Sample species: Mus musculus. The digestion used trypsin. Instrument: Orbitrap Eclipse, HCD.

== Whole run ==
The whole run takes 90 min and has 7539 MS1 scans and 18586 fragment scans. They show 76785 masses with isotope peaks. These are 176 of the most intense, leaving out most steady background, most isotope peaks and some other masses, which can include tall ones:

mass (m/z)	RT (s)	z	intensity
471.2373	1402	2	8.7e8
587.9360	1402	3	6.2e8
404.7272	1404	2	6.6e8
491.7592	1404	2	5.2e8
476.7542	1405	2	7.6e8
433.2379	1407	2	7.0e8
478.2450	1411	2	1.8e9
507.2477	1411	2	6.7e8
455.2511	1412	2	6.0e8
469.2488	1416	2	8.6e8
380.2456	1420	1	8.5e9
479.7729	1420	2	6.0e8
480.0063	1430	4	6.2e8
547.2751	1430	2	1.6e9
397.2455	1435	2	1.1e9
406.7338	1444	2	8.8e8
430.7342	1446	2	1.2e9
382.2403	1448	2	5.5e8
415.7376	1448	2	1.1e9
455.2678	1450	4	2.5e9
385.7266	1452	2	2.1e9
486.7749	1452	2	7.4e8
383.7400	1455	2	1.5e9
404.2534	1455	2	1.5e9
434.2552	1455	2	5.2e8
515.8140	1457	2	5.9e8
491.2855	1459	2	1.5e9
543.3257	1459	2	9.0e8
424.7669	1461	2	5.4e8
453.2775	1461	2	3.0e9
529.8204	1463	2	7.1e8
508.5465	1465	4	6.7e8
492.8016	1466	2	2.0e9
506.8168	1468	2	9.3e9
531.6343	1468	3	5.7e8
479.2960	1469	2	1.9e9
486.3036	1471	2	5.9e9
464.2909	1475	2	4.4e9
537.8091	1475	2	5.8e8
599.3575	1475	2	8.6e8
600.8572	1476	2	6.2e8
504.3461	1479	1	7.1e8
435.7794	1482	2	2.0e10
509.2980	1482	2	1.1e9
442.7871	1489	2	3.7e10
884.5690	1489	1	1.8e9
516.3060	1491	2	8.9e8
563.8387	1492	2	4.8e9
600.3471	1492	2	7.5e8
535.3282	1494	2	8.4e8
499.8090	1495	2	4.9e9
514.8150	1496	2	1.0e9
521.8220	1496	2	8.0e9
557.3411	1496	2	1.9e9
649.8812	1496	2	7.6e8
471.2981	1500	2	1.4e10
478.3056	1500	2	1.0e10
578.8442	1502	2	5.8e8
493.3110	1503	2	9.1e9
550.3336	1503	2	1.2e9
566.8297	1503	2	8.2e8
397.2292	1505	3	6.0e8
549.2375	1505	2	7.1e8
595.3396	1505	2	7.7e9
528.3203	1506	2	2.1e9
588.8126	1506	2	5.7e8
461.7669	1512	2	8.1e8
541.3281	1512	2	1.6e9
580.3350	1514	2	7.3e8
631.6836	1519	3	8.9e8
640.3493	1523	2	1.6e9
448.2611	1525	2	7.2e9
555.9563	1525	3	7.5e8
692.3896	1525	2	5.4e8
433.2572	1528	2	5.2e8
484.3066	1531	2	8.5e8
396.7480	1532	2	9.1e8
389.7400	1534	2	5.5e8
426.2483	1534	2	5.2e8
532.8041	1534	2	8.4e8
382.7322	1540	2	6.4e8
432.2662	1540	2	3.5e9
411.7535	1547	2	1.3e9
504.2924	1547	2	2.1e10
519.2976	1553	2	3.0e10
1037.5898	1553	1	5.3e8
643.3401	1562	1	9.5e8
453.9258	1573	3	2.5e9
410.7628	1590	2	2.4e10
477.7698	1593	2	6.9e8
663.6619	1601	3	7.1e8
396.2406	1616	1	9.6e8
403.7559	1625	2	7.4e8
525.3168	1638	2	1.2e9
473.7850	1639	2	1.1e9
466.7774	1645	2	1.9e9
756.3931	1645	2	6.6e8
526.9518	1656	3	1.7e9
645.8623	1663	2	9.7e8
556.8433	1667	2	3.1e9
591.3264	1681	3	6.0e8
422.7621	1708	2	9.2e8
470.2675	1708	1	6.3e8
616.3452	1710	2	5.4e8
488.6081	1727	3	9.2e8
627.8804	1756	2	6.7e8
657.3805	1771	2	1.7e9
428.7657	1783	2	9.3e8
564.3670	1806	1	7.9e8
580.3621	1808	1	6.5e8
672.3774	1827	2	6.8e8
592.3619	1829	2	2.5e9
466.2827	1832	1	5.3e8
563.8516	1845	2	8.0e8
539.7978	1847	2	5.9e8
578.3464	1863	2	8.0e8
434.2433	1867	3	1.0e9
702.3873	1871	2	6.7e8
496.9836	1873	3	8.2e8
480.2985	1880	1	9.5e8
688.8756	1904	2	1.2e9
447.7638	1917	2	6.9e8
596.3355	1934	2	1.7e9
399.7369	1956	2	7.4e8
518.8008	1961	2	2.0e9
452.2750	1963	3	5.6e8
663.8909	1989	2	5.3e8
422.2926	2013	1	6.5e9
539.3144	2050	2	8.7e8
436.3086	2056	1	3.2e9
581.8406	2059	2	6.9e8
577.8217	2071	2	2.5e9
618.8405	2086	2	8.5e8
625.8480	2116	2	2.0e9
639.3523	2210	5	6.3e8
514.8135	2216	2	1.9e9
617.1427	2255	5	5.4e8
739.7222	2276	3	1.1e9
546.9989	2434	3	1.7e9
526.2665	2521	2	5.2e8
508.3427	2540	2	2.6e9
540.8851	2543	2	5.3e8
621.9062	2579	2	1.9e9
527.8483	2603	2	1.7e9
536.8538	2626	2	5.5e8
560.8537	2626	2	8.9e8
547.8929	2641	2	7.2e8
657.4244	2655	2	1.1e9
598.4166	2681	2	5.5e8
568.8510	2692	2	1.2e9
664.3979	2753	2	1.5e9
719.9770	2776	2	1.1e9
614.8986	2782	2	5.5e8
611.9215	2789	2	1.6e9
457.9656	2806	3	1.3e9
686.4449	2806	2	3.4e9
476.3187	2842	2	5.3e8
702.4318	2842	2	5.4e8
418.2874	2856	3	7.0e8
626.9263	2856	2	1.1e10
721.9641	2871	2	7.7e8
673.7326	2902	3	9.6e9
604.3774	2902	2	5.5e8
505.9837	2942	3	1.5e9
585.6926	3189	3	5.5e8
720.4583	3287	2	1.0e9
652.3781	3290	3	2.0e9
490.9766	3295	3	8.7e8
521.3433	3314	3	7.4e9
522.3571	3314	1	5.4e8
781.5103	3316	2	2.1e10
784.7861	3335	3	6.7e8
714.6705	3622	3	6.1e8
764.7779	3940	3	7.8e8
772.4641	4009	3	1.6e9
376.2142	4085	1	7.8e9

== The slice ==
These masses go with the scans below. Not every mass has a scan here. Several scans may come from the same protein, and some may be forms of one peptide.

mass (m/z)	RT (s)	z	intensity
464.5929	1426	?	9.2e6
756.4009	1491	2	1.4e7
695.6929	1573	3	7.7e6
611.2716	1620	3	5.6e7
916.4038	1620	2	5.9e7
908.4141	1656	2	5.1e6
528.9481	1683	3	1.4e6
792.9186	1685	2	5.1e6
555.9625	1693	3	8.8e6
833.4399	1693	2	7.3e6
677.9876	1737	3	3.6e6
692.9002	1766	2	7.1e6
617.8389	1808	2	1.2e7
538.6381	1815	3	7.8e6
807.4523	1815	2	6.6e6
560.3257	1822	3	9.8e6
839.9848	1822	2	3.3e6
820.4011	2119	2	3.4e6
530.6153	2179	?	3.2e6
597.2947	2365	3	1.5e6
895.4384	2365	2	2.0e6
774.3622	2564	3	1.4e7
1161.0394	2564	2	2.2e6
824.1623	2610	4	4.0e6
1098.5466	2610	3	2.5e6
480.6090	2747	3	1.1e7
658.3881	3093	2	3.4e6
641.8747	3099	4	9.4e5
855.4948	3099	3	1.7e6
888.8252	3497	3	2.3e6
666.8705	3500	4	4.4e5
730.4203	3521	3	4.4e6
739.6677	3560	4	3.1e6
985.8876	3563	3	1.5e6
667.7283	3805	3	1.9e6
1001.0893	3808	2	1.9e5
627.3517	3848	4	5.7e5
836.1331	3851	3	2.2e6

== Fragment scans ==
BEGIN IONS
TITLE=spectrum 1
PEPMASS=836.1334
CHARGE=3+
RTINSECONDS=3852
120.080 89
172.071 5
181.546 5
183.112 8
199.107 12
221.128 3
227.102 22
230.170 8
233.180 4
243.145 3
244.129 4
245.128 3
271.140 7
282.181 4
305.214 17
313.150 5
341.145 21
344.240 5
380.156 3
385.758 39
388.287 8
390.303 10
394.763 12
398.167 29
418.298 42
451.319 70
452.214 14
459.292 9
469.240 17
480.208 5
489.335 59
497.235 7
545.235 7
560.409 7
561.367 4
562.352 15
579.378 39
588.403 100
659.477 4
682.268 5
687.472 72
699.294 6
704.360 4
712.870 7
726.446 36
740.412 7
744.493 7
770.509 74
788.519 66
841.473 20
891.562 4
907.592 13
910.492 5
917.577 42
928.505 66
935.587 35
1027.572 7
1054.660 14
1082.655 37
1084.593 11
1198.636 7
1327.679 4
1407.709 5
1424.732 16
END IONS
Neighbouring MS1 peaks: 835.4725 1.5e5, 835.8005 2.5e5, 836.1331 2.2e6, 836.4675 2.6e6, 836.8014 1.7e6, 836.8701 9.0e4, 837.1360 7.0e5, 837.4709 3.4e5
Fragment annotation: y1 at 451.319; y2 at 579.378; y3 at 726.446; y4 at 841.473; y5 at 928.505; y6 at 1027.572; y7 at 1084.593; y8 at 1198.636; y9 at 1327.679; y10 at 1424.732; y10 2+ at 712.870; b1 at 418.298; b2 at 489.335; b3 at 588.403; b4 at 687.472; b5 at 788.519; b6 at 935.587; b7 at 1082.655; y2-H2O at 561.367; y2-NH3 at 562.352; y5-H2O at 910.492; y10-NH3 at 1407.709; y10-NH3 2+ at 704.360; b5-H2O at 770.509; b6-H2O at 917.577; a1 at 390.303; a3 at 560.409; a4 at 659.477; a6 at 907.592; a7 at 1054.660; internal NG at 172.071; internal PE-CO at 199.107; internal PE at 227.102; internal GVS at 244.129; internal FP at 245.128; internal NGV at 271.140; internal PEN at 341.145; internal PENG at 398.167; internal PENGV at 497.235; imm. F at 120.080; tag ion at 305.214
First choice: [TMTpro]-IAVVTFFPENGVSDFQK[TMTpro] - confident

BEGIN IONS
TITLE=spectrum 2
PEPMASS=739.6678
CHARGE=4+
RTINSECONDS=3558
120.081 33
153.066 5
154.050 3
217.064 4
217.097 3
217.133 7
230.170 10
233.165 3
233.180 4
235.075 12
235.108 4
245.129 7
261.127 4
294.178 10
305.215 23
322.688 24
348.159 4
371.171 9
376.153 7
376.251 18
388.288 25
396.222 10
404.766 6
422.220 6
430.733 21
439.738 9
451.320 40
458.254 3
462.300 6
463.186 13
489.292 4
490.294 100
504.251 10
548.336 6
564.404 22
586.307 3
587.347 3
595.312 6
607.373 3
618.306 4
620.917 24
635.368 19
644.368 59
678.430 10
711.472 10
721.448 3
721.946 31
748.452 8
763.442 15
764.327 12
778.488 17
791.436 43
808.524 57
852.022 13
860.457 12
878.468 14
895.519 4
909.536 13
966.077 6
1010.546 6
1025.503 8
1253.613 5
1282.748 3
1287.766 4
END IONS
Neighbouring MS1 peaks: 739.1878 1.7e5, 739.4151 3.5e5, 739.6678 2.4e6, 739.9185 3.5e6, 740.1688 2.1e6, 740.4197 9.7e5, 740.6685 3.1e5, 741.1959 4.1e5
Fragment annotation: y1 at 451.320; y2 at 564.404; y3 at 711.472; y4 at 808.524; y4 2+ at 404.766; y5 2+ at 620.917; y6 2+ at 678.430; y7 2+ at 721.946; y8 2+ at 778.488; y9 2+ at 852.022; y10 2+ at 909.536; y11 2+ at 966.077; b1 at 376.251; b2 at 490.294; b3 at 587.347; b4 at 644.368; b5 at 791.436; b6 at 878.468; b7 at 1025.503; b9 at 1253.613; b6-H2O at 860.457; a2 at 462.300; a5 at 763.442; internal SM[Oxidation]-H2O at 217.064; internal FS-H2O at 217.097; internal PF-CO at 217.133; internal SM[Oxidation] at 235.075; internal FS at 235.108; internal PF at 245.129; internal M[Oxidation]L at 261.127; internal SM[Oxidation]L at 348.159; internal M[Oxidation]LD at 376.153; internal SM[Oxidation]LD at 463.186; internal DK[TMTpro] at 548.336; internal SDK[TMTpro] at 635.368; internal LSDK[TMTpro] at 748.452; imm. F at 120.081; tag ion at 305.215
First choice: [TMTpro]-ANPGFSM[Oxidation]LDFLSDK[TMTpro]PFIK[TMTpro] - confident

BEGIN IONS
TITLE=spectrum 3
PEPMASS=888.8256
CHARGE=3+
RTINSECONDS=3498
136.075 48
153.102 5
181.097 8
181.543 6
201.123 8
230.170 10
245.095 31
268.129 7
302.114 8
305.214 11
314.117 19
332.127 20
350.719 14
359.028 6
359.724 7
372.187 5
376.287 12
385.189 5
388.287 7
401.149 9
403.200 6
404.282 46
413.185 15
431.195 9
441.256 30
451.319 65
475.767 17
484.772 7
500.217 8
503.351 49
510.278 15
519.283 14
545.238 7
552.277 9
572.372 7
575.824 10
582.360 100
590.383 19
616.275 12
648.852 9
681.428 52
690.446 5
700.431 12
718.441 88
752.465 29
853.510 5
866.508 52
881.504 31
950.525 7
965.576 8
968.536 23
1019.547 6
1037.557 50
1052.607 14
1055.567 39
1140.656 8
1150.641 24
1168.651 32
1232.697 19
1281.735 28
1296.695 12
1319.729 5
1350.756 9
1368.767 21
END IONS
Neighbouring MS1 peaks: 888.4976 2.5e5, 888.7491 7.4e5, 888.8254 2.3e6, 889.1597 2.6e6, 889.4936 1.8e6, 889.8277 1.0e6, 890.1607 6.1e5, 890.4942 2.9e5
Fragment annotation: y1 at 451.319; y2 at 582.360; y3 at 681.428; y4 at 752.465; y5 at 866.508; y6 at 965.576; y7 at 1052.607; y9 at 1296.695; y9 2+ at 648.852; b1 at 404.282; b2 at 503.351; b3 at 590.383; b4 at 718.441; b5 at 881.504; b6 at 968.536; b7 at 1055.567; b8 at 1168.651; b9 at 1281.735; b10 at 1368.767; y9-CH4SO at 1232.697; y10-CH4SO at 1319.729; b3-H2O at 572.372; b4-H2O at 700.431; b6-H2O at 950.525; b7-H2O at 1037.557; b8-H2O at 1150.641; b10-H2O at 1350.756; a1 at 376.287; a4 at 690.446; a5 at 853.510; a8 at 1140.656; internal SL at 201.123; internal PM[Oxidation] at 245.095; internal SPM[Oxidation]-H2O at 314.117; internal SPM[Oxidation] at 332.127; internal SVNA at 372.187; internal PM[Oxidation]SV at 431.195; internal PM[Oxidation]SVN at 545.238; internal PM[Oxidation]SVNA at 616.275; imm. Y at 136.075; tag ion at 305.214
First choice: [TMTpro]-VVSQYSSLLSPM[Oxidation]SVNAVMK[TMTpro] - confident

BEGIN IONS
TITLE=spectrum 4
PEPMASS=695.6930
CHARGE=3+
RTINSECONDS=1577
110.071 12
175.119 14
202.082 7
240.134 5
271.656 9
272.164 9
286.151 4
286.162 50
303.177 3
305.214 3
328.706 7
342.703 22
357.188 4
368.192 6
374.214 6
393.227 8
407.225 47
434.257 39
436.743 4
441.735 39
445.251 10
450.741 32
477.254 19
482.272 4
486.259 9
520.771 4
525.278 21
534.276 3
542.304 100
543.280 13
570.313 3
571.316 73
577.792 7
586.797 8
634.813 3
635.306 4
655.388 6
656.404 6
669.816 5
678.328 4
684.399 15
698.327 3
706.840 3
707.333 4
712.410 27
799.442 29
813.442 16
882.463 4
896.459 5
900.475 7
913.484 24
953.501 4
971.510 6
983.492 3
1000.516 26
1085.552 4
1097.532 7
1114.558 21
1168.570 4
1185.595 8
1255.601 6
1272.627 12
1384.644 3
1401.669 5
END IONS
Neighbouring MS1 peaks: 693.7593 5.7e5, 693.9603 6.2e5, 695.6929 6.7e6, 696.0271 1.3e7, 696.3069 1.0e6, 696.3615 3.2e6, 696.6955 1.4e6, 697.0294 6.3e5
Fragment annotation: y1 at 175.119; y2 at 303.177; y3 at 374.214; y4 at 445.251; y5 at 542.304; y5 2+ at 271.656; y6 at 655.388; y7 at 712.410; y8 at 799.442; y9 at 913.484; y10 at 1000.516; y11 at 1114.558; y12 at 1185.595; y13 at 1272.627; y14 at 1401.669; b1 at 434.257; b2 at 571.316; b2 2+ at 286.162; b3 at 684.399; b3 2+ at 342.703; b4 at 813.442; b4 2+ at 407.225; b5 at 900.475; b5 2+ at 450.741; b6 at 971.510; b6 2+ at 486.259; b7 at 1085.552; b7 2+ at 543.280; b8 2+ at 586.797; y2-NH3 at 286.151; y3-NH3 at 357.188; y5-NH3 at 525.278; y9-NH3 at 896.459; y10-NH3 at 983.492; y11-NH3 at 1097.532; y12-NH3 at 1168.570; y13-NH3 at 1255.601; y14-NH3 at 1384.644; b5-H2O at 882.463; b5-H2O 2+ at 441.735; b6-H2O at 953.501; b6-H2O 2+ at 477.254; b7-H2O 2+ at 534.276; b8-H2O 2+ at 577.792; b9-H2O 2+ at 634.813; b9-NH3 2+ at 635.306; b10-H2O 2+ at 678.328; b11-H2O 2+ at 706.840; b11-NH3 2+ at 707.333; a3 at 656.404; internal NS at 202.082; internal PAA at 240.134; internal PAAQ at 368.192; imm. H at 110.071; tag ion at 305.214
First choice: [TMTpro]-EHLESANSNSGIPAAQR - confident

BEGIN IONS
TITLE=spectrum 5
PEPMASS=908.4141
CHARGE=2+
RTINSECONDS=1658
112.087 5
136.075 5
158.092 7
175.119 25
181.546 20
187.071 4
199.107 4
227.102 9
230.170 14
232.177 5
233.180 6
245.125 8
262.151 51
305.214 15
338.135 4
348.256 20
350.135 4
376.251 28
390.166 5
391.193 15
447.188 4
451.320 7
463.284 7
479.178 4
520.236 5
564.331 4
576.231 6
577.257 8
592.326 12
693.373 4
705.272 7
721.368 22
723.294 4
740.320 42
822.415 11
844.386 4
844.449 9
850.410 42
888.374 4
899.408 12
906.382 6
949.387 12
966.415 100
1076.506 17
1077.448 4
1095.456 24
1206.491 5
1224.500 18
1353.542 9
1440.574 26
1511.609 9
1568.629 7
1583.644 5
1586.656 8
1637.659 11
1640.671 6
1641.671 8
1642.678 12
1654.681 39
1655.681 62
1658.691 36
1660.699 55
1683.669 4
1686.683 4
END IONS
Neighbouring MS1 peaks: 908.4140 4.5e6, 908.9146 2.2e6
Fragment annotation: y1 at 175.119; y2 at 262.151; y3 at 391.193; y4 at 520.236; y5 at 577.257; y6 at 740.320; y8 at 966.415; y9 at 1095.456; y10 at 1224.500; y11 at 1353.542; y12 at 1440.574; b1 at 376.251; b2 at 463.284; b3 at 592.326; b4 at 721.368; b5 at 850.410; b7 at 1076.506; y1-NH3 at 158.092; y2-NH3 at 245.125; y6-NH3 at 723.294; y8-NH3 at 949.387; y9-H2O at 1077.448; y10-H2O at 1206.491; a1 at 348.256; a3 at 564.331; a4 at 693.373; a5 at 822.415; precursor-H2O 2+ at 899.408; internal GE at 187.071; internal EP-CO at 199.107; internal EP at 227.102; internal EYG at 350.135; internal PEY at 390.166; internal PEYG at 447.188; internal EYGE at 479.178; internal PEYGE at 576.231; internal PEYGEE at 705.272; imm. R-NH3 at 112.087; imm. Y at 136.075; tag ion at 305.214
First choice: [TMTpro]-ASEEEPEYGEESR - confident

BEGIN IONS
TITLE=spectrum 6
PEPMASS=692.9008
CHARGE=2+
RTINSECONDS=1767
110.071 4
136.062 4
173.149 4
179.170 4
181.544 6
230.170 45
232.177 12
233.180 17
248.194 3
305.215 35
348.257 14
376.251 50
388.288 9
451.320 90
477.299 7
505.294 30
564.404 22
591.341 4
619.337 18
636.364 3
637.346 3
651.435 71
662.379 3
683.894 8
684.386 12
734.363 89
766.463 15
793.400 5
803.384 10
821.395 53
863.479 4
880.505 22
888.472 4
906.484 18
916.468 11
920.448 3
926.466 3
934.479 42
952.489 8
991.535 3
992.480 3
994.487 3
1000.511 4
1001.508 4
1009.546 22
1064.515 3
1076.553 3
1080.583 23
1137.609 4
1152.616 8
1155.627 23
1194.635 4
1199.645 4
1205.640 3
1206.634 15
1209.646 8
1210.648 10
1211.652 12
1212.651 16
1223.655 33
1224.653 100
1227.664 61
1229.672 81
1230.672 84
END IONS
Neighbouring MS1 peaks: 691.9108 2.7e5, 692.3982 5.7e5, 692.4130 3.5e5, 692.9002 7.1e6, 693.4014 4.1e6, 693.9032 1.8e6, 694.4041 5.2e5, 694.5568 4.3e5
Fragment annotation: y1 at 451.320; y2 at 564.404; y3 at 651.435; y4 at 766.463; y5 at 880.505; y6 at 1009.546; b1 at 376.251; b2 at 505.294; b3 at 619.337; b4 at 734.363; b5 at 821.395; b6 at 934.479; y5-NH3 at 863.479; y6-H2O at 991.535; b5-H2O at 803.384; b6-H2O at 916.468; a1 at 348.257; a2 at 477.299; a3 at 591.341; a5 at 793.400; a6 at 906.484; precursor-H2O 2+ at 683.894; precursor-NH3 2+ at 684.386; tag ion at 305.215
First choice: [TMTpro]-AENDSIK[TMTpro] - confident

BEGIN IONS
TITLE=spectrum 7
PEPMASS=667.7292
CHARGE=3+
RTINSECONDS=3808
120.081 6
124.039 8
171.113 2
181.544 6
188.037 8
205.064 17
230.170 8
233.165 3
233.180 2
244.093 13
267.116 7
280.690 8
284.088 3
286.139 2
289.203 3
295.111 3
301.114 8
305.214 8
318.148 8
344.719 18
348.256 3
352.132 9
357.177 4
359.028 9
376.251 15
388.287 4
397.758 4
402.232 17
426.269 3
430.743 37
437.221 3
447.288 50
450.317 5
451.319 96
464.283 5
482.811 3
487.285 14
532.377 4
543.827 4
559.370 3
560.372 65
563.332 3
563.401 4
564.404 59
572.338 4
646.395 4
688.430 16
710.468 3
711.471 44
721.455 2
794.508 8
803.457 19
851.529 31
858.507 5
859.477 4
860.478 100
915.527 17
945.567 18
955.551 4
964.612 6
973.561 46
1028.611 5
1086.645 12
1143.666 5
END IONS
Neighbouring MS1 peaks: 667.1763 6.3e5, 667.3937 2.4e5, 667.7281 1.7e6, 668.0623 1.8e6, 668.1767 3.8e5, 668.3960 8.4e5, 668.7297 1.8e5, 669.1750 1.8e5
Fragment annotation: y1 at 451.319; y2 at 564.404; y3 at 711.471; y4 at 858.507; y5 at 915.527; y6 at 1028.611; b1 at 376.251; b2 at 447.288; b3 at 560.372; b4 at 688.430; b5 at 803.457; b6 at 860.478; b7 at 973.561; b8 at 1086.645; b9 at 1143.666; y4-CH4SO at 794.508; y5-CH4SO at 851.529; y6-CH4SO at 964.612; b7-H2O at 955.551; a1 at 348.256; a3 at 532.377; a7 at 945.567; precursor-CH4SO 3+ at 646.395; internal GL at 171.113; internal GM[Oxidation] at 205.064; internal QD at 244.093; internal M[Oxidation]F-CO at 267.116; internal DGL at 286.139; internal M[Oxidation]F at 295.111; internal QDG at 301.114; internal LGM[Oxidation] at 318.148; internal GM[Oxidation]F at 352.132; internal IQD at 357.177; imm. F at 120.081; tag ion at 305.214
First choice: [TMTpro]-AAIQDGLLGM[Oxidation]FLK[TMTpro] - confident

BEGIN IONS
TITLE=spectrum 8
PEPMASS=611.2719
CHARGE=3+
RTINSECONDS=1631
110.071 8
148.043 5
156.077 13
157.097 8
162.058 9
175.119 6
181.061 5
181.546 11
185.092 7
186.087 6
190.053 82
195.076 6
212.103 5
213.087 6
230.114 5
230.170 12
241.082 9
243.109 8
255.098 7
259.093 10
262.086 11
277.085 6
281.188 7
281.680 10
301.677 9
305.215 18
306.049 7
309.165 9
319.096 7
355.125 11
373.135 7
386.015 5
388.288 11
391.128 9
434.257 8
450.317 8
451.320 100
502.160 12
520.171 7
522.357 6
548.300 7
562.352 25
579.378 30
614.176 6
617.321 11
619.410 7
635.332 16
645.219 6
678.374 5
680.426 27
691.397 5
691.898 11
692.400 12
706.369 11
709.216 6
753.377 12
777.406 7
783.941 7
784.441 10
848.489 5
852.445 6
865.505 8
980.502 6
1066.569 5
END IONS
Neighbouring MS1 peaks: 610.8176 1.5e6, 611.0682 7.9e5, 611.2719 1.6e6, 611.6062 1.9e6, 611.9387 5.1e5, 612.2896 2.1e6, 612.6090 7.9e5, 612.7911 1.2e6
Fragment annotation: y1 at 451.320; y2 at 579.378; y3 at 680.426; y5 at 865.505; b1 at 190.053; b2 at 319.096; b5 at 709.216; y2-NH3 at 562.352; y2-NH3 2+ at 281.680; b2-CH4SO at 255.098; b5-CH4SO at 645.219; a1 at 162.058; internal GQ at 186.087; internal QT-H2O at 212.103; internal QT at 230.114; internal EE-H2O at 241.082; internal EE at 259.093; internal NM[Oxidation] at 262.086; internal M[Oxidation]E at 277.085; internal EEN-H2O at 355.125; internal EEN at 373.135; internal ENM[Oxidation] at 391.128; internal EENM[Oxidation] at 520.171; tag ion at 305.215
First choice: [Acetyl]-M[Oxidation]EENM[Oxidation]EEGQTQK[TMTpro] - confident

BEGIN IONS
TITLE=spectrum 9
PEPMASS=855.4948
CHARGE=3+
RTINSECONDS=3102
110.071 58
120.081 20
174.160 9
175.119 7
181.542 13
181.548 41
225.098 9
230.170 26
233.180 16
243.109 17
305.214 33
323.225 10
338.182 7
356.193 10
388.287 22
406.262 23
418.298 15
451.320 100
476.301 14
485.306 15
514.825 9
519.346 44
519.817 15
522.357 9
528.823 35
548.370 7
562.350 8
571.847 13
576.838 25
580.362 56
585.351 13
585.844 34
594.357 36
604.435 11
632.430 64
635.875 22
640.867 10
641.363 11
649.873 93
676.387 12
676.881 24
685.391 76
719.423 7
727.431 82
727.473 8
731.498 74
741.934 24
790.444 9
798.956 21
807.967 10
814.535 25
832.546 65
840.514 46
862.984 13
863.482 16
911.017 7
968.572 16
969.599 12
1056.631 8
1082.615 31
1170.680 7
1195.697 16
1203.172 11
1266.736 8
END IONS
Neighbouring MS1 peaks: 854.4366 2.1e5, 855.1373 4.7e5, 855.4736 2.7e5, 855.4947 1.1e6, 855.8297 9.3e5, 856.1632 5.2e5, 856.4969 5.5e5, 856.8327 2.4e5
Fragment annotation: y1 at 451.320; y2 at 580.362; y3 at 727.431; y4 at 840.514; y5 at 968.572; y6 at 1082.615; y7 at 1195.697; y8 at 1266.736; b1 at 406.262; b2 at 519.346; b3 at 632.430; b4 at 731.498; b5 at 832.546; b6 at 969.599; b6 2+ at 485.306; b7 at 1056.631; b7 2+ at 528.823; b8 at 1170.680; b8 2+ at 585.844; b9 2+ at 649.873; b10 2+ at 685.391; b11 2+ at 741.934; b12 2+ at 798.956; b13 2+ at 862.984; y2-H2O at 562.350; b5-H2O at 814.535; b6-H2O 2+ at 476.301; b7-H2O 2+ at 519.817; b8-H2O 2+ at 576.838; b9-H2O 2+ at 640.867; b9-NH3 2+ at 641.363; b10-H2O 2+ at 676.387; b10-NH3 2+ at 676.881; b12-NH3 2+ at 790.444; b14-NH3 2+ at 911.017; a3 at 604.435; internal HS at 225.098; internal NQ at 243.109; internal VTH at 338.182; internal LNQ at 356.193; imm. H at 110.071; imm. F at 120.081; tag ion at 305.214; b13 2+ M+1 at 863.482
First choice: [TMTpro]-TLIVTHSNQALNQLFEK[TMTpro] - confident

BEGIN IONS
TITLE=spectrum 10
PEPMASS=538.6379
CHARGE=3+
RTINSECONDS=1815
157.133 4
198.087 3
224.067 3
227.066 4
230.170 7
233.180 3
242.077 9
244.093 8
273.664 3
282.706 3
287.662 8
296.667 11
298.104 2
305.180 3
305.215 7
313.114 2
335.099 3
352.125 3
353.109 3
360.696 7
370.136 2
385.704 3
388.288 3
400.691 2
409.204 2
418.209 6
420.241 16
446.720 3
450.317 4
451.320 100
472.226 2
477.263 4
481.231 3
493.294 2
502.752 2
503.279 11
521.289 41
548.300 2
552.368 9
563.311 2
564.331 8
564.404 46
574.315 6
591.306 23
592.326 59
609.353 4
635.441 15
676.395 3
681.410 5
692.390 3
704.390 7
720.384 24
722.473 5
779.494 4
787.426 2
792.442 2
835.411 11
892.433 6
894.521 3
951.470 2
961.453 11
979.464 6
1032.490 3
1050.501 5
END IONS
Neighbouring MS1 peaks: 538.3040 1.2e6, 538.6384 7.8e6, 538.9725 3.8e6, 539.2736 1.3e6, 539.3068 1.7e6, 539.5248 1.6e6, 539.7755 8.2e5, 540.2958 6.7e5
Fragment annotation: y1 at 451.320; y2 at 564.404; y2 2+ at 282.706; y3 at 635.441; y4 at 722.473; y5 at 779.494; y6 at 894.521; b1 at 420.241; b2 at 521.289; b3 at 592.326; b4 at 720.384; b5 at 835.411; b6 at 892.433; b7 at 979.464; b8 at 1050.501; b2-H2O at 503.279; b3-H2O at 574.315; b7-H2O at 961.453; b8-H2O at 1032.490; a2 at 493.294; a3 at 564.331; a4 at 692.390; a7 at 951.470; internal QD at 244.093; tag ion at 305.215
First choice: [TMTpro]-DTAQDGSAIK[TMTpro] - confident

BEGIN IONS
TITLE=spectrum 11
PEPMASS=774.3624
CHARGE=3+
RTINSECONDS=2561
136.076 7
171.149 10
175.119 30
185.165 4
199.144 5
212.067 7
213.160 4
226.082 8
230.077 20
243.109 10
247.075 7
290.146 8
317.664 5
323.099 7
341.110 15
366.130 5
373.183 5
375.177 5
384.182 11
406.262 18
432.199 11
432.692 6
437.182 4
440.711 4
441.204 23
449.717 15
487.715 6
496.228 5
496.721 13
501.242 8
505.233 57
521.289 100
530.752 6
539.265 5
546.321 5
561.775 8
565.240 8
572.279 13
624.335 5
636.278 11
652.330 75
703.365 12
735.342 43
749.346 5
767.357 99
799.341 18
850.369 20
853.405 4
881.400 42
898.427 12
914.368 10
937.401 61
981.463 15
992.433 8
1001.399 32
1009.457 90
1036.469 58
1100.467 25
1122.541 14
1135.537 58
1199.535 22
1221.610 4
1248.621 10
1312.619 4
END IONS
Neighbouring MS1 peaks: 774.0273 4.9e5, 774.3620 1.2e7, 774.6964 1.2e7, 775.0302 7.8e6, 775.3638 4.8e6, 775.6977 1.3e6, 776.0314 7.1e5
Fragment annotation: y1 at 175.119; y2 at 290.146; y3 at 437.182; y4 at 565.240; y5 at 636.278; y6 at 799.341; y7 at 914.368; y8 at 1001.399; y9 at 1100.467; y10 at 1199.535; y11 at 1312.619; b1 at 406.262; b2 at 521.289; b3 at 652.330; b4 at 767.357; b5 at 881.400; b6 at 1009.457; b7 at 1122.541; b8 at 1221.610; y3-CH4SO at 373.183; y4-CH4SO at 501.242; y5-CH4SO at 572.279; y6-CH4SO at 735.342; y7-CH4SO at 850.369; y8-CH4SO at 937.401; y9-CH4SO at 1036.469; y10-CH4SO at 1135.537; y11-CH4SO at 1248.621; b4-H2O at 749.346; b6-NH3 at 992.433; a3 at 624.335; a5 at 853.405; a6 at 981.463; internal VV-CO at 171.149; internal IV-CO at 185.165; internal VV at 199.144; internal IV at 213.160; internal DN at 230.077; internal NQ at 243.109; internal DM at 247.075; internal SDY at 366.130; imm. Y at 136.076
First choice: [TMTpro]-TDMDNQIVVSDYAQM[Oxidation]DR - confident

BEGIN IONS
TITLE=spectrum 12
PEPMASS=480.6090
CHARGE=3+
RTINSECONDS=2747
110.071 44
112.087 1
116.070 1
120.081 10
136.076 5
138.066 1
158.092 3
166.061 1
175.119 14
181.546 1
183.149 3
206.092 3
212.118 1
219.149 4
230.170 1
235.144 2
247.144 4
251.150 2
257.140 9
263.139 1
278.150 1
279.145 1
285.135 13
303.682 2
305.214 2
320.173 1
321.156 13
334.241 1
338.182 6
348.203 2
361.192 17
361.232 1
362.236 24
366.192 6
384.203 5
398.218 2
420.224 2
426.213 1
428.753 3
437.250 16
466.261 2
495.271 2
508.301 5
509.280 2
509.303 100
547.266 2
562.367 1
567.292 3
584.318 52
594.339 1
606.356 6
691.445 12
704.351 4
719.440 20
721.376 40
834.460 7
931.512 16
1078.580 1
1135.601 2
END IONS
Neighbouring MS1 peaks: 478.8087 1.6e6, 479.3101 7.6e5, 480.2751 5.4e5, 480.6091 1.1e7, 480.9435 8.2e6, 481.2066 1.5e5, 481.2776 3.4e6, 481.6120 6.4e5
Fragment annotation: y1 at 175.119; y2 at 338.182; y3 at 437.250; y4 at 584.318; y5 at 721.376; y5 2+ at 361.192; y6 at 834.460; y7 at 931.512; y7 2+ at 466.261; y8 at 1078.580; b1 at 362.236; b2 at 509.303; b3 at 606.356; b4 at 719.440; b5 2+ at 428.753; y1-NH3 at 158.092; y2-H2O at 320.173; y2-NH3 at 321.156; y3-NH3 at 420.224; y4-NH3 at 567.292; y5-NH3 at 704.351; a1 at 334.241; a4 at 691.445; internal FV-CO at 219.149; internal VY-CO at 235.144; internal FV at 247.144; internal IH at 251.150; internal HF-CO at 257.140; internal VY at 263.139; internal HF at 285.135; internal PIH at 348.203; internal HFV at 384.203; internal IHF at 398.218; internal FPIH at 495.271; internal HFVY at 547.266; internal PIHFV at 594.339; imm. H at 110.071; imm. R-NH3 at 112.087; imm. F at 120.081; imm. Y at 136.076; tag ion at 305.214
First choice: [TMTpro]-GFPIHFVYR - confident

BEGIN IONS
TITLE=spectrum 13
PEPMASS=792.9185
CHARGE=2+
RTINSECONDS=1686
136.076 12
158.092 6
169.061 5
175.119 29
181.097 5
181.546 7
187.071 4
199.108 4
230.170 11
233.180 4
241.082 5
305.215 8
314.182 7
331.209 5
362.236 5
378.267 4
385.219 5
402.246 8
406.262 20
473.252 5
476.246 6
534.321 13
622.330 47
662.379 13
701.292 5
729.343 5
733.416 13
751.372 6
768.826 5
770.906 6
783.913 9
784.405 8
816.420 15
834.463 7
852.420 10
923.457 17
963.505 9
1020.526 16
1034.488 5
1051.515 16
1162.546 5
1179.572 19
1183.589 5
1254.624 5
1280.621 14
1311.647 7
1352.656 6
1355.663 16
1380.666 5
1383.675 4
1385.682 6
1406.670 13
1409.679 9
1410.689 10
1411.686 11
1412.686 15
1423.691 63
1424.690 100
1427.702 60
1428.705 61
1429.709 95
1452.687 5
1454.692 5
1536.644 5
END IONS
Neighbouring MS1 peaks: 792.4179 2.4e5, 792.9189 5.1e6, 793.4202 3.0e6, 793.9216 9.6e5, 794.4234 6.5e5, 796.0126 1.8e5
Fragment annotation: y1 at 175.119; y3 at 331.209; y4 at 402.246; y6 at 622.330; y7 at 751.372; y8 at 852.420; y9 at 923.457; y10 at 1051.515; y11 at 1179.572; b1 at 406.262; b2 at 534.321; b3 at 662.379; b4 at 733.416; b5 at 834.463; b6 at 963.505; b7 at 1020.526; b8 at 1183.589; b9 at 1254.624; b10 at 1311.647; y1-NH3 at 158.092; y3-NH3 at 314.182; y4-NH3 at 385.219; y10-NH3 at 1034.488; y11-NH3 at 1162.546; a1 at 378.267; precursor-H2O 2+ at 783.913; precursor-NH3 2+ at 784.405; imm. Y at 136.076; tag ion at 305.215
First choice: [TMTpro]-TQQATEGYAGVR - confident

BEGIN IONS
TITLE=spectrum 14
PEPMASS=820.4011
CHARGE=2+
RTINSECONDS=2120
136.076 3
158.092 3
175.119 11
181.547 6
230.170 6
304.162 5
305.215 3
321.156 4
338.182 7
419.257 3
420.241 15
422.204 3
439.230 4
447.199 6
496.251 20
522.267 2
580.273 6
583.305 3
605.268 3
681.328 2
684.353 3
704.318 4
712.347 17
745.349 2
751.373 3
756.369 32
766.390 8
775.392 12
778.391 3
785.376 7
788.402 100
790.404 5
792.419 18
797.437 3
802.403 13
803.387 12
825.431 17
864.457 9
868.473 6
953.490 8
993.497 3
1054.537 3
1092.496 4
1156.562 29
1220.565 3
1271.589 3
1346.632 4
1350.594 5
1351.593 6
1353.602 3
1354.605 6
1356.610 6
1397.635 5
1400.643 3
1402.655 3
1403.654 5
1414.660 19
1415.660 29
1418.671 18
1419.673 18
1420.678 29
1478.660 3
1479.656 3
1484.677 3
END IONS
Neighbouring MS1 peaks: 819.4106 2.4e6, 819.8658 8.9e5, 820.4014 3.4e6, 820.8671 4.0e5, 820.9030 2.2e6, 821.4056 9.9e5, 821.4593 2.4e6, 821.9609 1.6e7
Fragment annotation: y1 at 175.119; y2 at 338.182; y3 at 439.230; y9 at 1220.565; b1 at 420.241; b2 at 583.305; b3 at 712.347; b4 at 825.431; b5 at 953.490; b6 at 1054.537; y1-NH3 at 158.092; y2-NH3 at 321.156; y3-NH3 at 422.204; y4-CH4SO at 522.267; y6-CH4SO at 751.373; y7-CH4SO at 864.457; y8-CH4SO at 993.497; y9-CH4SO at 1156.562; a3 at 684.353; a4 at 797.437; precursor-CH4SO 2+ at 788.402; imm. Y at 136.076; tag ion at 305.215
First choice: [TMTpro]-DYELQTM[Oxidation]TYR - confident

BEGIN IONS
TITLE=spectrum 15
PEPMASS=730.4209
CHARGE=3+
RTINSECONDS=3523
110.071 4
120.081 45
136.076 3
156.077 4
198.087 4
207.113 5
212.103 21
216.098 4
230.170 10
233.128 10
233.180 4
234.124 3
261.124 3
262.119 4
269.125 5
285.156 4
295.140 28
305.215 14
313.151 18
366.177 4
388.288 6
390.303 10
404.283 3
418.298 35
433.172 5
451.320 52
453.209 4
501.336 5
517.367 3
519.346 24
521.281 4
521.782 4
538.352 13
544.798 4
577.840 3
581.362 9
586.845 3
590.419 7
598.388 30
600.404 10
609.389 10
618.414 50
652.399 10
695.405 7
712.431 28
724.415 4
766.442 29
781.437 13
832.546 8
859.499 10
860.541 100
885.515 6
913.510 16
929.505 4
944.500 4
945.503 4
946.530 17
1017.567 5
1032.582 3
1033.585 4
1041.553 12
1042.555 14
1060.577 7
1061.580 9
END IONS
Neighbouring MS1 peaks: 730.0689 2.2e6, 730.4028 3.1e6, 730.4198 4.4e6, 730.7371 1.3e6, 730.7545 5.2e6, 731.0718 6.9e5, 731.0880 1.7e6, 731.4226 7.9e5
Fragment annotation: y1 at 451.320; y2 at 598.388; y3 at 712.431; y4 at 859.499; y5 at 946.530; y6 at 1017.567; b1 at 418.298; b2 at 519.346; b3 at 618.414; b5 at 860.541; y2-NH3 at 581.362; y3-NH3 at 695.405; y5-NH3 at 929.505; b2-H2O at 501.336; b3-H2O at 600.404; a1 at 390.303; a3 at 590.419; a5 at 832.546; precursor-H2O 3+ at 724.415; internal NT-H2O at 198.087; internal PN at 212.103; internal NT at 216.098; internal FN-CO at 234.124; internal FN at 262.119; internal PNT-H2O at 295.140; internal PNT at 313.151; imm. F at 120.081; tag ion at 305.215
First choice: [TMTpro]-LTVLEPNTASFNFK[TMTpro] - confident

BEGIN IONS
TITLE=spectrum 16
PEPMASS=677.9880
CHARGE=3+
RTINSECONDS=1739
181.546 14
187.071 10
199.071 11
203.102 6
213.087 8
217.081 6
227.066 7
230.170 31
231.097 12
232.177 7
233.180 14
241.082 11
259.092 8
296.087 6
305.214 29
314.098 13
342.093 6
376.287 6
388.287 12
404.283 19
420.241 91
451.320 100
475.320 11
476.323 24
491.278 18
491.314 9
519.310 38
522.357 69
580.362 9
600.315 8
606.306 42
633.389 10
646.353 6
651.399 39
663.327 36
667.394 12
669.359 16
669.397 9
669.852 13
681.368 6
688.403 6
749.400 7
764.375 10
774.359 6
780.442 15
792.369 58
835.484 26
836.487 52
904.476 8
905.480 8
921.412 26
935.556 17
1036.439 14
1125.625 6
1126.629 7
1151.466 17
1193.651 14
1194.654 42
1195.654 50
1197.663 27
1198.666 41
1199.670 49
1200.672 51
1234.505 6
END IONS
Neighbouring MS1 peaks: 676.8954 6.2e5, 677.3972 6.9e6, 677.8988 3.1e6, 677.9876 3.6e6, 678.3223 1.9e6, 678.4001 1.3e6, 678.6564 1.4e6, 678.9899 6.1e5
Fragment annotation: y1 at 451.320; y2 at 522.357; y3 at 651.399; y4 at 780.442; b1 at 420.241; b2 at 491.278; b3 at 606.306; b4 at 663.327; b5 at 792.369; b6 at 921.412; b7 at 1036.439; b8 at 1151.466; y3-H2O at 633.389; b5-H2O at 774.359; b9-H2O at 1234.505; a5 at 764.375; internal AD at 187.071; internal DT-H2O at 199.071; internal TE-CO at 203.102; internal TE-H2O at 213.087; internal DT at 217.081; internal TE at 231.097; internal EE-H2O at 241.082; internal EE at 259.092; tag ion at 305.214
First choice: [TMTpro]-DADGEEDDTEEAK[TMTpro] - confident

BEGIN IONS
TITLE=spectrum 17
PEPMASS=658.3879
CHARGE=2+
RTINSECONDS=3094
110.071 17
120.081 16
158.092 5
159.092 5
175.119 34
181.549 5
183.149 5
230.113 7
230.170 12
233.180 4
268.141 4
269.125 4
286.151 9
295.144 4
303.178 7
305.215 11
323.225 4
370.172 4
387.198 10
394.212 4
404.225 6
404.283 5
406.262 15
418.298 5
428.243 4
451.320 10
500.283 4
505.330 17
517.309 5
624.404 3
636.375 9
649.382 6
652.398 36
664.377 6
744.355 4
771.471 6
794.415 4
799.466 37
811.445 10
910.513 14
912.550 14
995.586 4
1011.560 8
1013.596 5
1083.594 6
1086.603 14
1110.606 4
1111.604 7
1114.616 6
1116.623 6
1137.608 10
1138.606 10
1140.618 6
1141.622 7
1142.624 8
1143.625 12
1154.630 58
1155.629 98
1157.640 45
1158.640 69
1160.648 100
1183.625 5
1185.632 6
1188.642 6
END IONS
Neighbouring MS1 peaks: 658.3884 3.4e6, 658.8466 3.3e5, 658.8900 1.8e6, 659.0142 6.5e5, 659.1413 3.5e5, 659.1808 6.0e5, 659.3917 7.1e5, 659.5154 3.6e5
Fragment annotation: y1 at 175.119; y2 at 303.178; y3 at 404.225; y4 at 517.309; y5 at 664.377; y6 at 811.445; y7 at 910.513; b1 at 406.262; b2 at 505.330; b3 at 652.398; b4 at 799.466; b5 at 912.550; b6 at 1013.596; y1-NH3 at 158.092; y2-NH3 at 286.151; y3-NH3 at 387.198; y4-NH3 at 500.283; y6-NH3 at 794.415; b6-H2O at 995.586; a3 at 624.404; a4 at 771.471; precursor-H2O 2+ at 649.382; internal VFF at 394.212; imm. F at 120.081; tag ion at 305.215
First choice: [TMTpro]-TVFFLTQR - confident

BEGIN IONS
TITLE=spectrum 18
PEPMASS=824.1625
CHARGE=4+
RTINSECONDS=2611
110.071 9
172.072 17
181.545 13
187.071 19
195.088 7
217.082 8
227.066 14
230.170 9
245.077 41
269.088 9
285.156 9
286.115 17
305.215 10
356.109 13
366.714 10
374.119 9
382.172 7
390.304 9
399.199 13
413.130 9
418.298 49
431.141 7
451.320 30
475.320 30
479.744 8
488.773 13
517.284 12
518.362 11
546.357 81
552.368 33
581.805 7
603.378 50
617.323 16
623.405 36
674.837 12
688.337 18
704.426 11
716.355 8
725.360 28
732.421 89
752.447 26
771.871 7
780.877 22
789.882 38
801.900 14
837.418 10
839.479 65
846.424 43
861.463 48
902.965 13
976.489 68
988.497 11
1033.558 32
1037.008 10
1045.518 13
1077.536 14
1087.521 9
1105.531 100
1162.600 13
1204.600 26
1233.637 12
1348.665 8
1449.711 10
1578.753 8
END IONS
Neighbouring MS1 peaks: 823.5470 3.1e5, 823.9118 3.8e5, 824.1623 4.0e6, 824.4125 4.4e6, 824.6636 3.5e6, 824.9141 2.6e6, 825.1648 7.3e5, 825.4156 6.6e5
Fragment annotation: y1 at 451.320; y2 at 552.368; y3 at 623.405; y4 at 752.447; y5 at 839.479; y6 2+ at 488.773; y7 at 1033.558; y7 2+ at 517.284; y8 at 1162.600; y8 2+ at 581.805; y9 at 1233.637; y9 2+ at 617.323; y10 at 1348.665; y10 2+ at 674.837; y11 at 1449.711; y11 2+ at 725.360; y12 at 1578.753; y12 2+ at 789.882; y13 2+ at 846.424; y14 2+ at 902.965; y16 2+ at 988.497; y17 2+ at 1045.518; b1 at 418.298; b2 at 475.320; b3 at 546.357; b4 at 603.378; b5 at 732.421; b6 at 861.463; b7 at 976.489; b8 at 1105.531; b9 at 1204.600; y11-H2O 2+ at 716.355; y12-H2O 2+ at 780.877; y13-H2O 2+ at 837.418; y17-NH3 2+ at 1037.008; b8-H2O at 1087.521; a1 at 390.304; a3 at 518.362; a5 at 704.426; a8 at 1077.536; internal NG at 172.072; internal GE at 187.071; internal GH at 195.088; internal TD at 217.082; internal ED-H2O at 227.066; internal ED at 245.077; internal GNL at 285.156; internal NGN at 286.115; internal EED-H2O at 356.109; internal EED at 374.119; internal NGNL at 399.199; internal GEED at 431.141; imm. H at 110.071; tag ion at 305.215
First choice: [TMTpro]-LGAGEEDEVNGNLLETDAEGHSEATK[TMTpro] - confident

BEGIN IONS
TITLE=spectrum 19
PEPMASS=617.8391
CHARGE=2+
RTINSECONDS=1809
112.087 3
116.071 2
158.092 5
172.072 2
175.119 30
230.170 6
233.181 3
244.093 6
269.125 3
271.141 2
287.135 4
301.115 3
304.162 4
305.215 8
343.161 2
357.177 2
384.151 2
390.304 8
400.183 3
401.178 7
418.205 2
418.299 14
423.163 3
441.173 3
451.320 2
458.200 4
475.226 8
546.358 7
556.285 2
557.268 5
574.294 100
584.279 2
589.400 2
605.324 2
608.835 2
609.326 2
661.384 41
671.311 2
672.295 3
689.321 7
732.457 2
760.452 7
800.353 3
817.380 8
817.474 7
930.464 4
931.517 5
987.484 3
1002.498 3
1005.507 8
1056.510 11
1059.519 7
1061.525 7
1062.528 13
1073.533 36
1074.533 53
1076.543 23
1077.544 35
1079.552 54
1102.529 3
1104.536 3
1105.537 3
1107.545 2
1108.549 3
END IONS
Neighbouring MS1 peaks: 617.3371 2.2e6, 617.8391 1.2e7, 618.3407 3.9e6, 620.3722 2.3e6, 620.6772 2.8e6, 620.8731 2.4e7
Fragment annotation: y1 at 175.119; y2 at 304.162; y3 at 418.205; y4 at 475.226; y5 at 574.294; y6 at 689.321; y7 at 817.380; b1 at 418.299; b2 at 546.358; b3 at 661.384; b4 at 760.452; b5 at 817.474; b6 at 931.517; y1-NH3 at 158.092; y2-NH3 at 287.135; y3-NH3 at 401.178; y4-NH3 at 458.200; y5-H2O at 556.285; y5-NH3 at 557.268; y6-H2O at 671.311; y6-NH3 at 672.295; y7-NH3 at 800.353; a1 at 390.304; a4 at 732.457; precursor-H2O 2+ at 608.835; precursor-NH3 2+ at 609.326; internal GN at 172.072; internal QD at 244.093; internal VGN at 271.141; internal GNE at 301.115; internal QDV at 343.161; internal QDVG at 400.183; imm. R-NH3 at 112.087; tag ion at 305.215
First choice: [TMTpro]-LQDVGNER - confident

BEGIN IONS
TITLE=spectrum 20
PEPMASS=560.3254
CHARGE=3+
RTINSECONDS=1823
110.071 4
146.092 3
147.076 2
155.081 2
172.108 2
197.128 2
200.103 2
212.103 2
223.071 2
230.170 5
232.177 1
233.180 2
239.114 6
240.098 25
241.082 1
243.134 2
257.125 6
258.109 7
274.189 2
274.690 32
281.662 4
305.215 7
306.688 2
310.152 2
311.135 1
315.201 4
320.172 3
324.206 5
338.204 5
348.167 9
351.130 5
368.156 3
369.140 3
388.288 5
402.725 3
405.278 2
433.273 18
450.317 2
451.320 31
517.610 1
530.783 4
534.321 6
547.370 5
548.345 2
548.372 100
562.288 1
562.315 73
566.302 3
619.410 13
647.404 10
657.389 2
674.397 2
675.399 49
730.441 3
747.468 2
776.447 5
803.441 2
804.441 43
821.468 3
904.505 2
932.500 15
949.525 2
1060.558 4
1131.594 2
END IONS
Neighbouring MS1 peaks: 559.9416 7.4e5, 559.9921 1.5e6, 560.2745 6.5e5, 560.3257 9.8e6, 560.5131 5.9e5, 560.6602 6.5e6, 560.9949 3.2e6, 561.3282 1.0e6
Fragment annotation: y1 at 451.320; y2 at 548.372; y2 2+ at 274.690; y3 at 619.410; y4 at 747.468; b1 at 433.273; b2 at 562.315; b3 at 675.399; b4 at 804.441; b5 at 932.500; b6 at 1060.558; b7 at 1131.594; y4-NH3 at 730.441; b3-H2O at 657.389; a1 at 405.278; a2 at 534.321; a3 at 647.404; a4 at 776.447; a5 at 904.505; internal QA-CO at 172.108; internal QA at 200.103; internal EQ-H2O at 240.098; internal EI at 243.134; internal QQ at 257.125; internal EQ at 258.109; tag ion at 305.215
First choice: [TMTpro]-QEIEQQAPK[TMTpro] - confident

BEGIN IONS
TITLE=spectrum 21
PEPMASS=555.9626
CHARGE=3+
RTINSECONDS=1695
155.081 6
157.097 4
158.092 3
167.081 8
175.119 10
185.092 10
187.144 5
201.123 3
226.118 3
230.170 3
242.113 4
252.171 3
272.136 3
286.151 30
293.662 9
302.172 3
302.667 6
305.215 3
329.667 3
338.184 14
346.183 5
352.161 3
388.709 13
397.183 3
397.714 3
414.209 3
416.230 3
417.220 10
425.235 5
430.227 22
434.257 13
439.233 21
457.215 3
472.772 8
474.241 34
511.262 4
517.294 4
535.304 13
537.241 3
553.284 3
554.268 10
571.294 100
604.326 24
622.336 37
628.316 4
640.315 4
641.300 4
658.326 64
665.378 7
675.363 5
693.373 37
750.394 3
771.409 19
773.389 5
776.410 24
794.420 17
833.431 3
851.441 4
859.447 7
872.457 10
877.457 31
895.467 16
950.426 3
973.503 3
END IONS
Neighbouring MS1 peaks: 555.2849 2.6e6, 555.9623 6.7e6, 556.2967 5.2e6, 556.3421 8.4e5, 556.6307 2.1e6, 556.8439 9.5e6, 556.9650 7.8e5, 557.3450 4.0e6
Fragment annotation: y1 at 175.119; y3 at 346.183; y4 at 417.220; y5 at 474.241; y6 at 571.294; y6 2+ at 286.151; y7 at 658.326; y7 2+ at 329.667; y8 at 771.409; y9 at 872.457; y10 at 973.503; b1 at 434.257; b2 at 535.304; b3 at 622.336; b4 at 693.373; b5 at 794.420; b6 at 895.467; y1-NH3 at 158.092; y2-NH3 at 272.136; y5-NH3 at 457.215; y6-NH3 at 554.268; y7-H2O at 640.315; y7-NH3 at 641.300; b2-H2O at 517.294; b3-H2O at 604.326; b4-H2O at 675.363; b5-H2O at 776.410; b6-H2O at 877.457; a4 at 665.378; internal PG at 155.081; internal SP-CO at 157.097; internal SP-H2O at 167.081; internal SP at 185.092; internal LS at 201.123; internal PGA at 226.118; internal SPG at 242.113; internal TLS at 302.172; internal PGAGN at 397.183; tag ion at 305.215
First choice: [TMTpro]-ETSATTLSPGAGNR - confident

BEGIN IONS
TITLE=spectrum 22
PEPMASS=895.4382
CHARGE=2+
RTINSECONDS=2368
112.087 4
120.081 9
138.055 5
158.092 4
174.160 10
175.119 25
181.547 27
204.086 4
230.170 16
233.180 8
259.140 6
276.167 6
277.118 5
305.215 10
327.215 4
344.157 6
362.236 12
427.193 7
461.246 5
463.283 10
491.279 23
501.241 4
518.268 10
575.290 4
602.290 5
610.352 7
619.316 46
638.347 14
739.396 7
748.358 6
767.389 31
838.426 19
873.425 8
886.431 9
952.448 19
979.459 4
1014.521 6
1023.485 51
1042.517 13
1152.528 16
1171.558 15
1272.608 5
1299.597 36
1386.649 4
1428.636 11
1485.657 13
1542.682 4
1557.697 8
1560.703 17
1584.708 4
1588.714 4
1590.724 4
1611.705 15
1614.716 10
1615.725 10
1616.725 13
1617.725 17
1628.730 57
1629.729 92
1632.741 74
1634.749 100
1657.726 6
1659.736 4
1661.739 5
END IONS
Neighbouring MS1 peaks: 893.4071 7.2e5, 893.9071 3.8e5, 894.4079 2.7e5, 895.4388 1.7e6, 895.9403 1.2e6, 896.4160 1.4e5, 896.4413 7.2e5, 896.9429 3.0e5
Fragment annotation: y1 at 175.119; y2 at 276.167; y4 at 461.246; y5 at 518.268; y6 at 619.316; y7 at 748.358; y9 at 952.448; y10 at 1023.485; y11 at 1152.528; y12 at 1299.597; y13 at 1428.636; b1 at 362.236; b2 at 491.279; b3 at 638.347; b4 at 767.389; b5 at 838.426; b7 at 1042.517; b8 at 1171.558; b9 at 1272.608; b11 at 1386.649; y1-NH3 at 158.092; y2-NH3 at 259.140; y5-NH3 at 501.241; y6-NH3 at 602.290; a2 at 463.283; a3 at 610.352; a4 at 739.396; a7 at 1014.521; precursor-H2O 2+ at 886.431; internal EF at 277.118; internal TGGQ at 344.157; imm. R-NH3 at 112.087; imm. F at 120.081; tag ion at 305.215
First choice: [TMTpro]-GEFEAGFETGGQTR - confident

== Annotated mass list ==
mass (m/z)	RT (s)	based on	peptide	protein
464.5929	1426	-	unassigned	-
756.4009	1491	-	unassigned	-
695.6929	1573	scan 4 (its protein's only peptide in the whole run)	[TMTpro]-EHLESANSNSGIPAAQR	C2cd5 (rests on one peptide)
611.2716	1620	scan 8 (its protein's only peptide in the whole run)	[Acetyl]-M[Oxidation]EENM[Oxidation]EEGQTQK[TMTpro]	Gpm6a (rests on one peptide)
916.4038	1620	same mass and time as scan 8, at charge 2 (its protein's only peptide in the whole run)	[Acetyl]-M[Oxidation]EENM[Oxidation]EEGQTQK[TMTpro]	Gpm6a (rests on one peptide)
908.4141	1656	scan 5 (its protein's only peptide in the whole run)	[TMTpro]-ASEEEPEYGEESR	Chgb (rests on one peptide)
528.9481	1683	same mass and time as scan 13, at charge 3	[TMTpro]-TQQATEGYAGVR	Dst
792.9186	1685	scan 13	[TMTpro]-TQQATEGYAGVR	Dst
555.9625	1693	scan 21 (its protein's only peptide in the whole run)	[TMTpro]-ETSATTLSPGAGNR	Tex264 (rests on one peptide)
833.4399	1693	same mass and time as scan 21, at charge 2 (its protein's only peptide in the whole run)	[TMTpro]-ETSATTLSPGAGNR	Tex264 (rests on one peptide)
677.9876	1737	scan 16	[TMTpro]-DADGEEDDTEEAK[TMTpro]	Aqr
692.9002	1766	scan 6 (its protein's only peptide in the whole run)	[TMTpro]-AENDSIK[TMTpro]	Cpeb4 (rests on one peptide)
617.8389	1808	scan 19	[TMTpro]-LQDVGNER	Thnsl1
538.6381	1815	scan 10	[TMTpro]-DTAQDGSAIK[TMTpro]	RIKEN cDNA D430041D05 gene (A0A2R8VKG2)
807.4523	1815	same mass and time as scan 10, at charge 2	[TMTpro]-DTAQDGSAIK[TMTpro]	RIKEN cDNA D430041D05 gene (A0A2R8VKG2)
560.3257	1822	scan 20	[TMTpro]-QEIEQQAPK[TMTpro]	Dst
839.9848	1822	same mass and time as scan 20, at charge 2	[TMTpro]-QEIEQQAPK[TMTpro]	Dst
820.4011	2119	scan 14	[TMTpro]-DYELQTM[Oxidation]TYR	Dst
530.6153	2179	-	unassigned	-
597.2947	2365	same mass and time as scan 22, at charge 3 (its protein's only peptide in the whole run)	[TMTpro]-GEFEAGFETGGQTR	Hbs1l (rests on one peptide)
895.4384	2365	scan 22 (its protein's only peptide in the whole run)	[TMTpro]-GEFEAGFETGGQTR	Hbs1l (rests on one peptide)
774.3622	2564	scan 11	[TMTpro]-TDMDNQIVVSDYAQM[Oxidation]DR	Cct4
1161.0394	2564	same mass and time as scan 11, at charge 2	[TMTpro]-TDMDNQIVVSDYAQM[Oxidation]DR	Cct4
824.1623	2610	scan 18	[TMTpro]-LGAGEEDEVNGNLLETDAEGHSEATK[TMTpro]	Dst
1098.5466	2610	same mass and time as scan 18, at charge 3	[TMTpro]-LGAGEEDEVNGNLLETDAEGHSEATK[TMTpro]	Dst
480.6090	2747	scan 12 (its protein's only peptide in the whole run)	[TMTpro]-GFPIHFVYR	Cep76 (rests on one peptide)
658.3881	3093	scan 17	[TMTpro]-TVFFLTQR	RIKEN cDNA D430041D05 gene (A0A2R8VKG2)
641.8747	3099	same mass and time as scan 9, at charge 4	[TMTpro]-TLIVTHSNQALNQLFEK[TMTpro]	Aqr
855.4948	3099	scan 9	[TMTpro]-TLIVTHSNQALNQLFEK[TMTpro]	Aqr
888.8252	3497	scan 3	[TMTpro]-VVSQYSSLLSPM[Oxidation]SVNAVMK[TMTpro]	Cct4
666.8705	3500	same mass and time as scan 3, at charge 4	[TMTpro]-VVSQYSSLLSPM[Oxidation]SVNAVMK[TMTpro]	Cct4
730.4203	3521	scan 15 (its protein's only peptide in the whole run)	[TMTpro]-LTVLEPNTASFNFK[TMTpro]	Mtmr6 (rests on one peptide)
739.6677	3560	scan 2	[TMTpro]-ANPGFSM[Oxidation]LDFLSDK[TMTpro]PFIK[TMTpro]	Apmap
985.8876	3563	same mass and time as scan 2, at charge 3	[TMTpro]-ANPGFSM[Oxidation]LDFLSDK[TMTpro]PFIK[TMTpro]	Apmap
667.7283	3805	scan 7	[TMTpro]-AAIQDGLLGM[Oxidation]FLK[TMTpro]	Emc1
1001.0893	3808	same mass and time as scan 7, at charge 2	[TMTpro]-AAIQDGLLGM[Oxidation]FLK[TMTpro]	Emc1
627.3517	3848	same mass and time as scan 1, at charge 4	[TMTpro]-IAVVTFFPENGVSDFQK[TMTpro]	Thnsl1
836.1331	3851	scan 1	[TMTpro]-IAVVTFFPENGVSDFQK[TMTpro]	Thnsl1

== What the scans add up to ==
- Scans 1 and 19: 2 peptides of Threonine synthase-like 1 (Thnsl1, Q8BH55). These scans cover residues 103-110 and 401-417 of its 747 residues.
- Scans 3 and 11: 2 peptides of T-complex protein 1 subunit delta (Cct4, P80315). These scans cover residues 175-193 and 258-274 of its 539 residues.
- Scans 9 and 16: 2 peptides of RNA helicase aquarius (Aqr, Q8CFQ3). These scans cover residues 763-775 and 849-865 of its 1481 residues.
- Scans 10 and 17: 2 peptides of RIKEN cDNA D430041D05 gene (D430041D05Rik, A0A2R8VKG2). These scans cover residues 1082-1089 and 1519-1528 of its 2099 residues.
- Scans 13, 14, 18 and 20: 4 peptides of Dystonin (Dst, Q91ZU6). These scans cover residues 161-172, 1363-1372, 3744-3769 and 4715-4723 of its 7393 residues.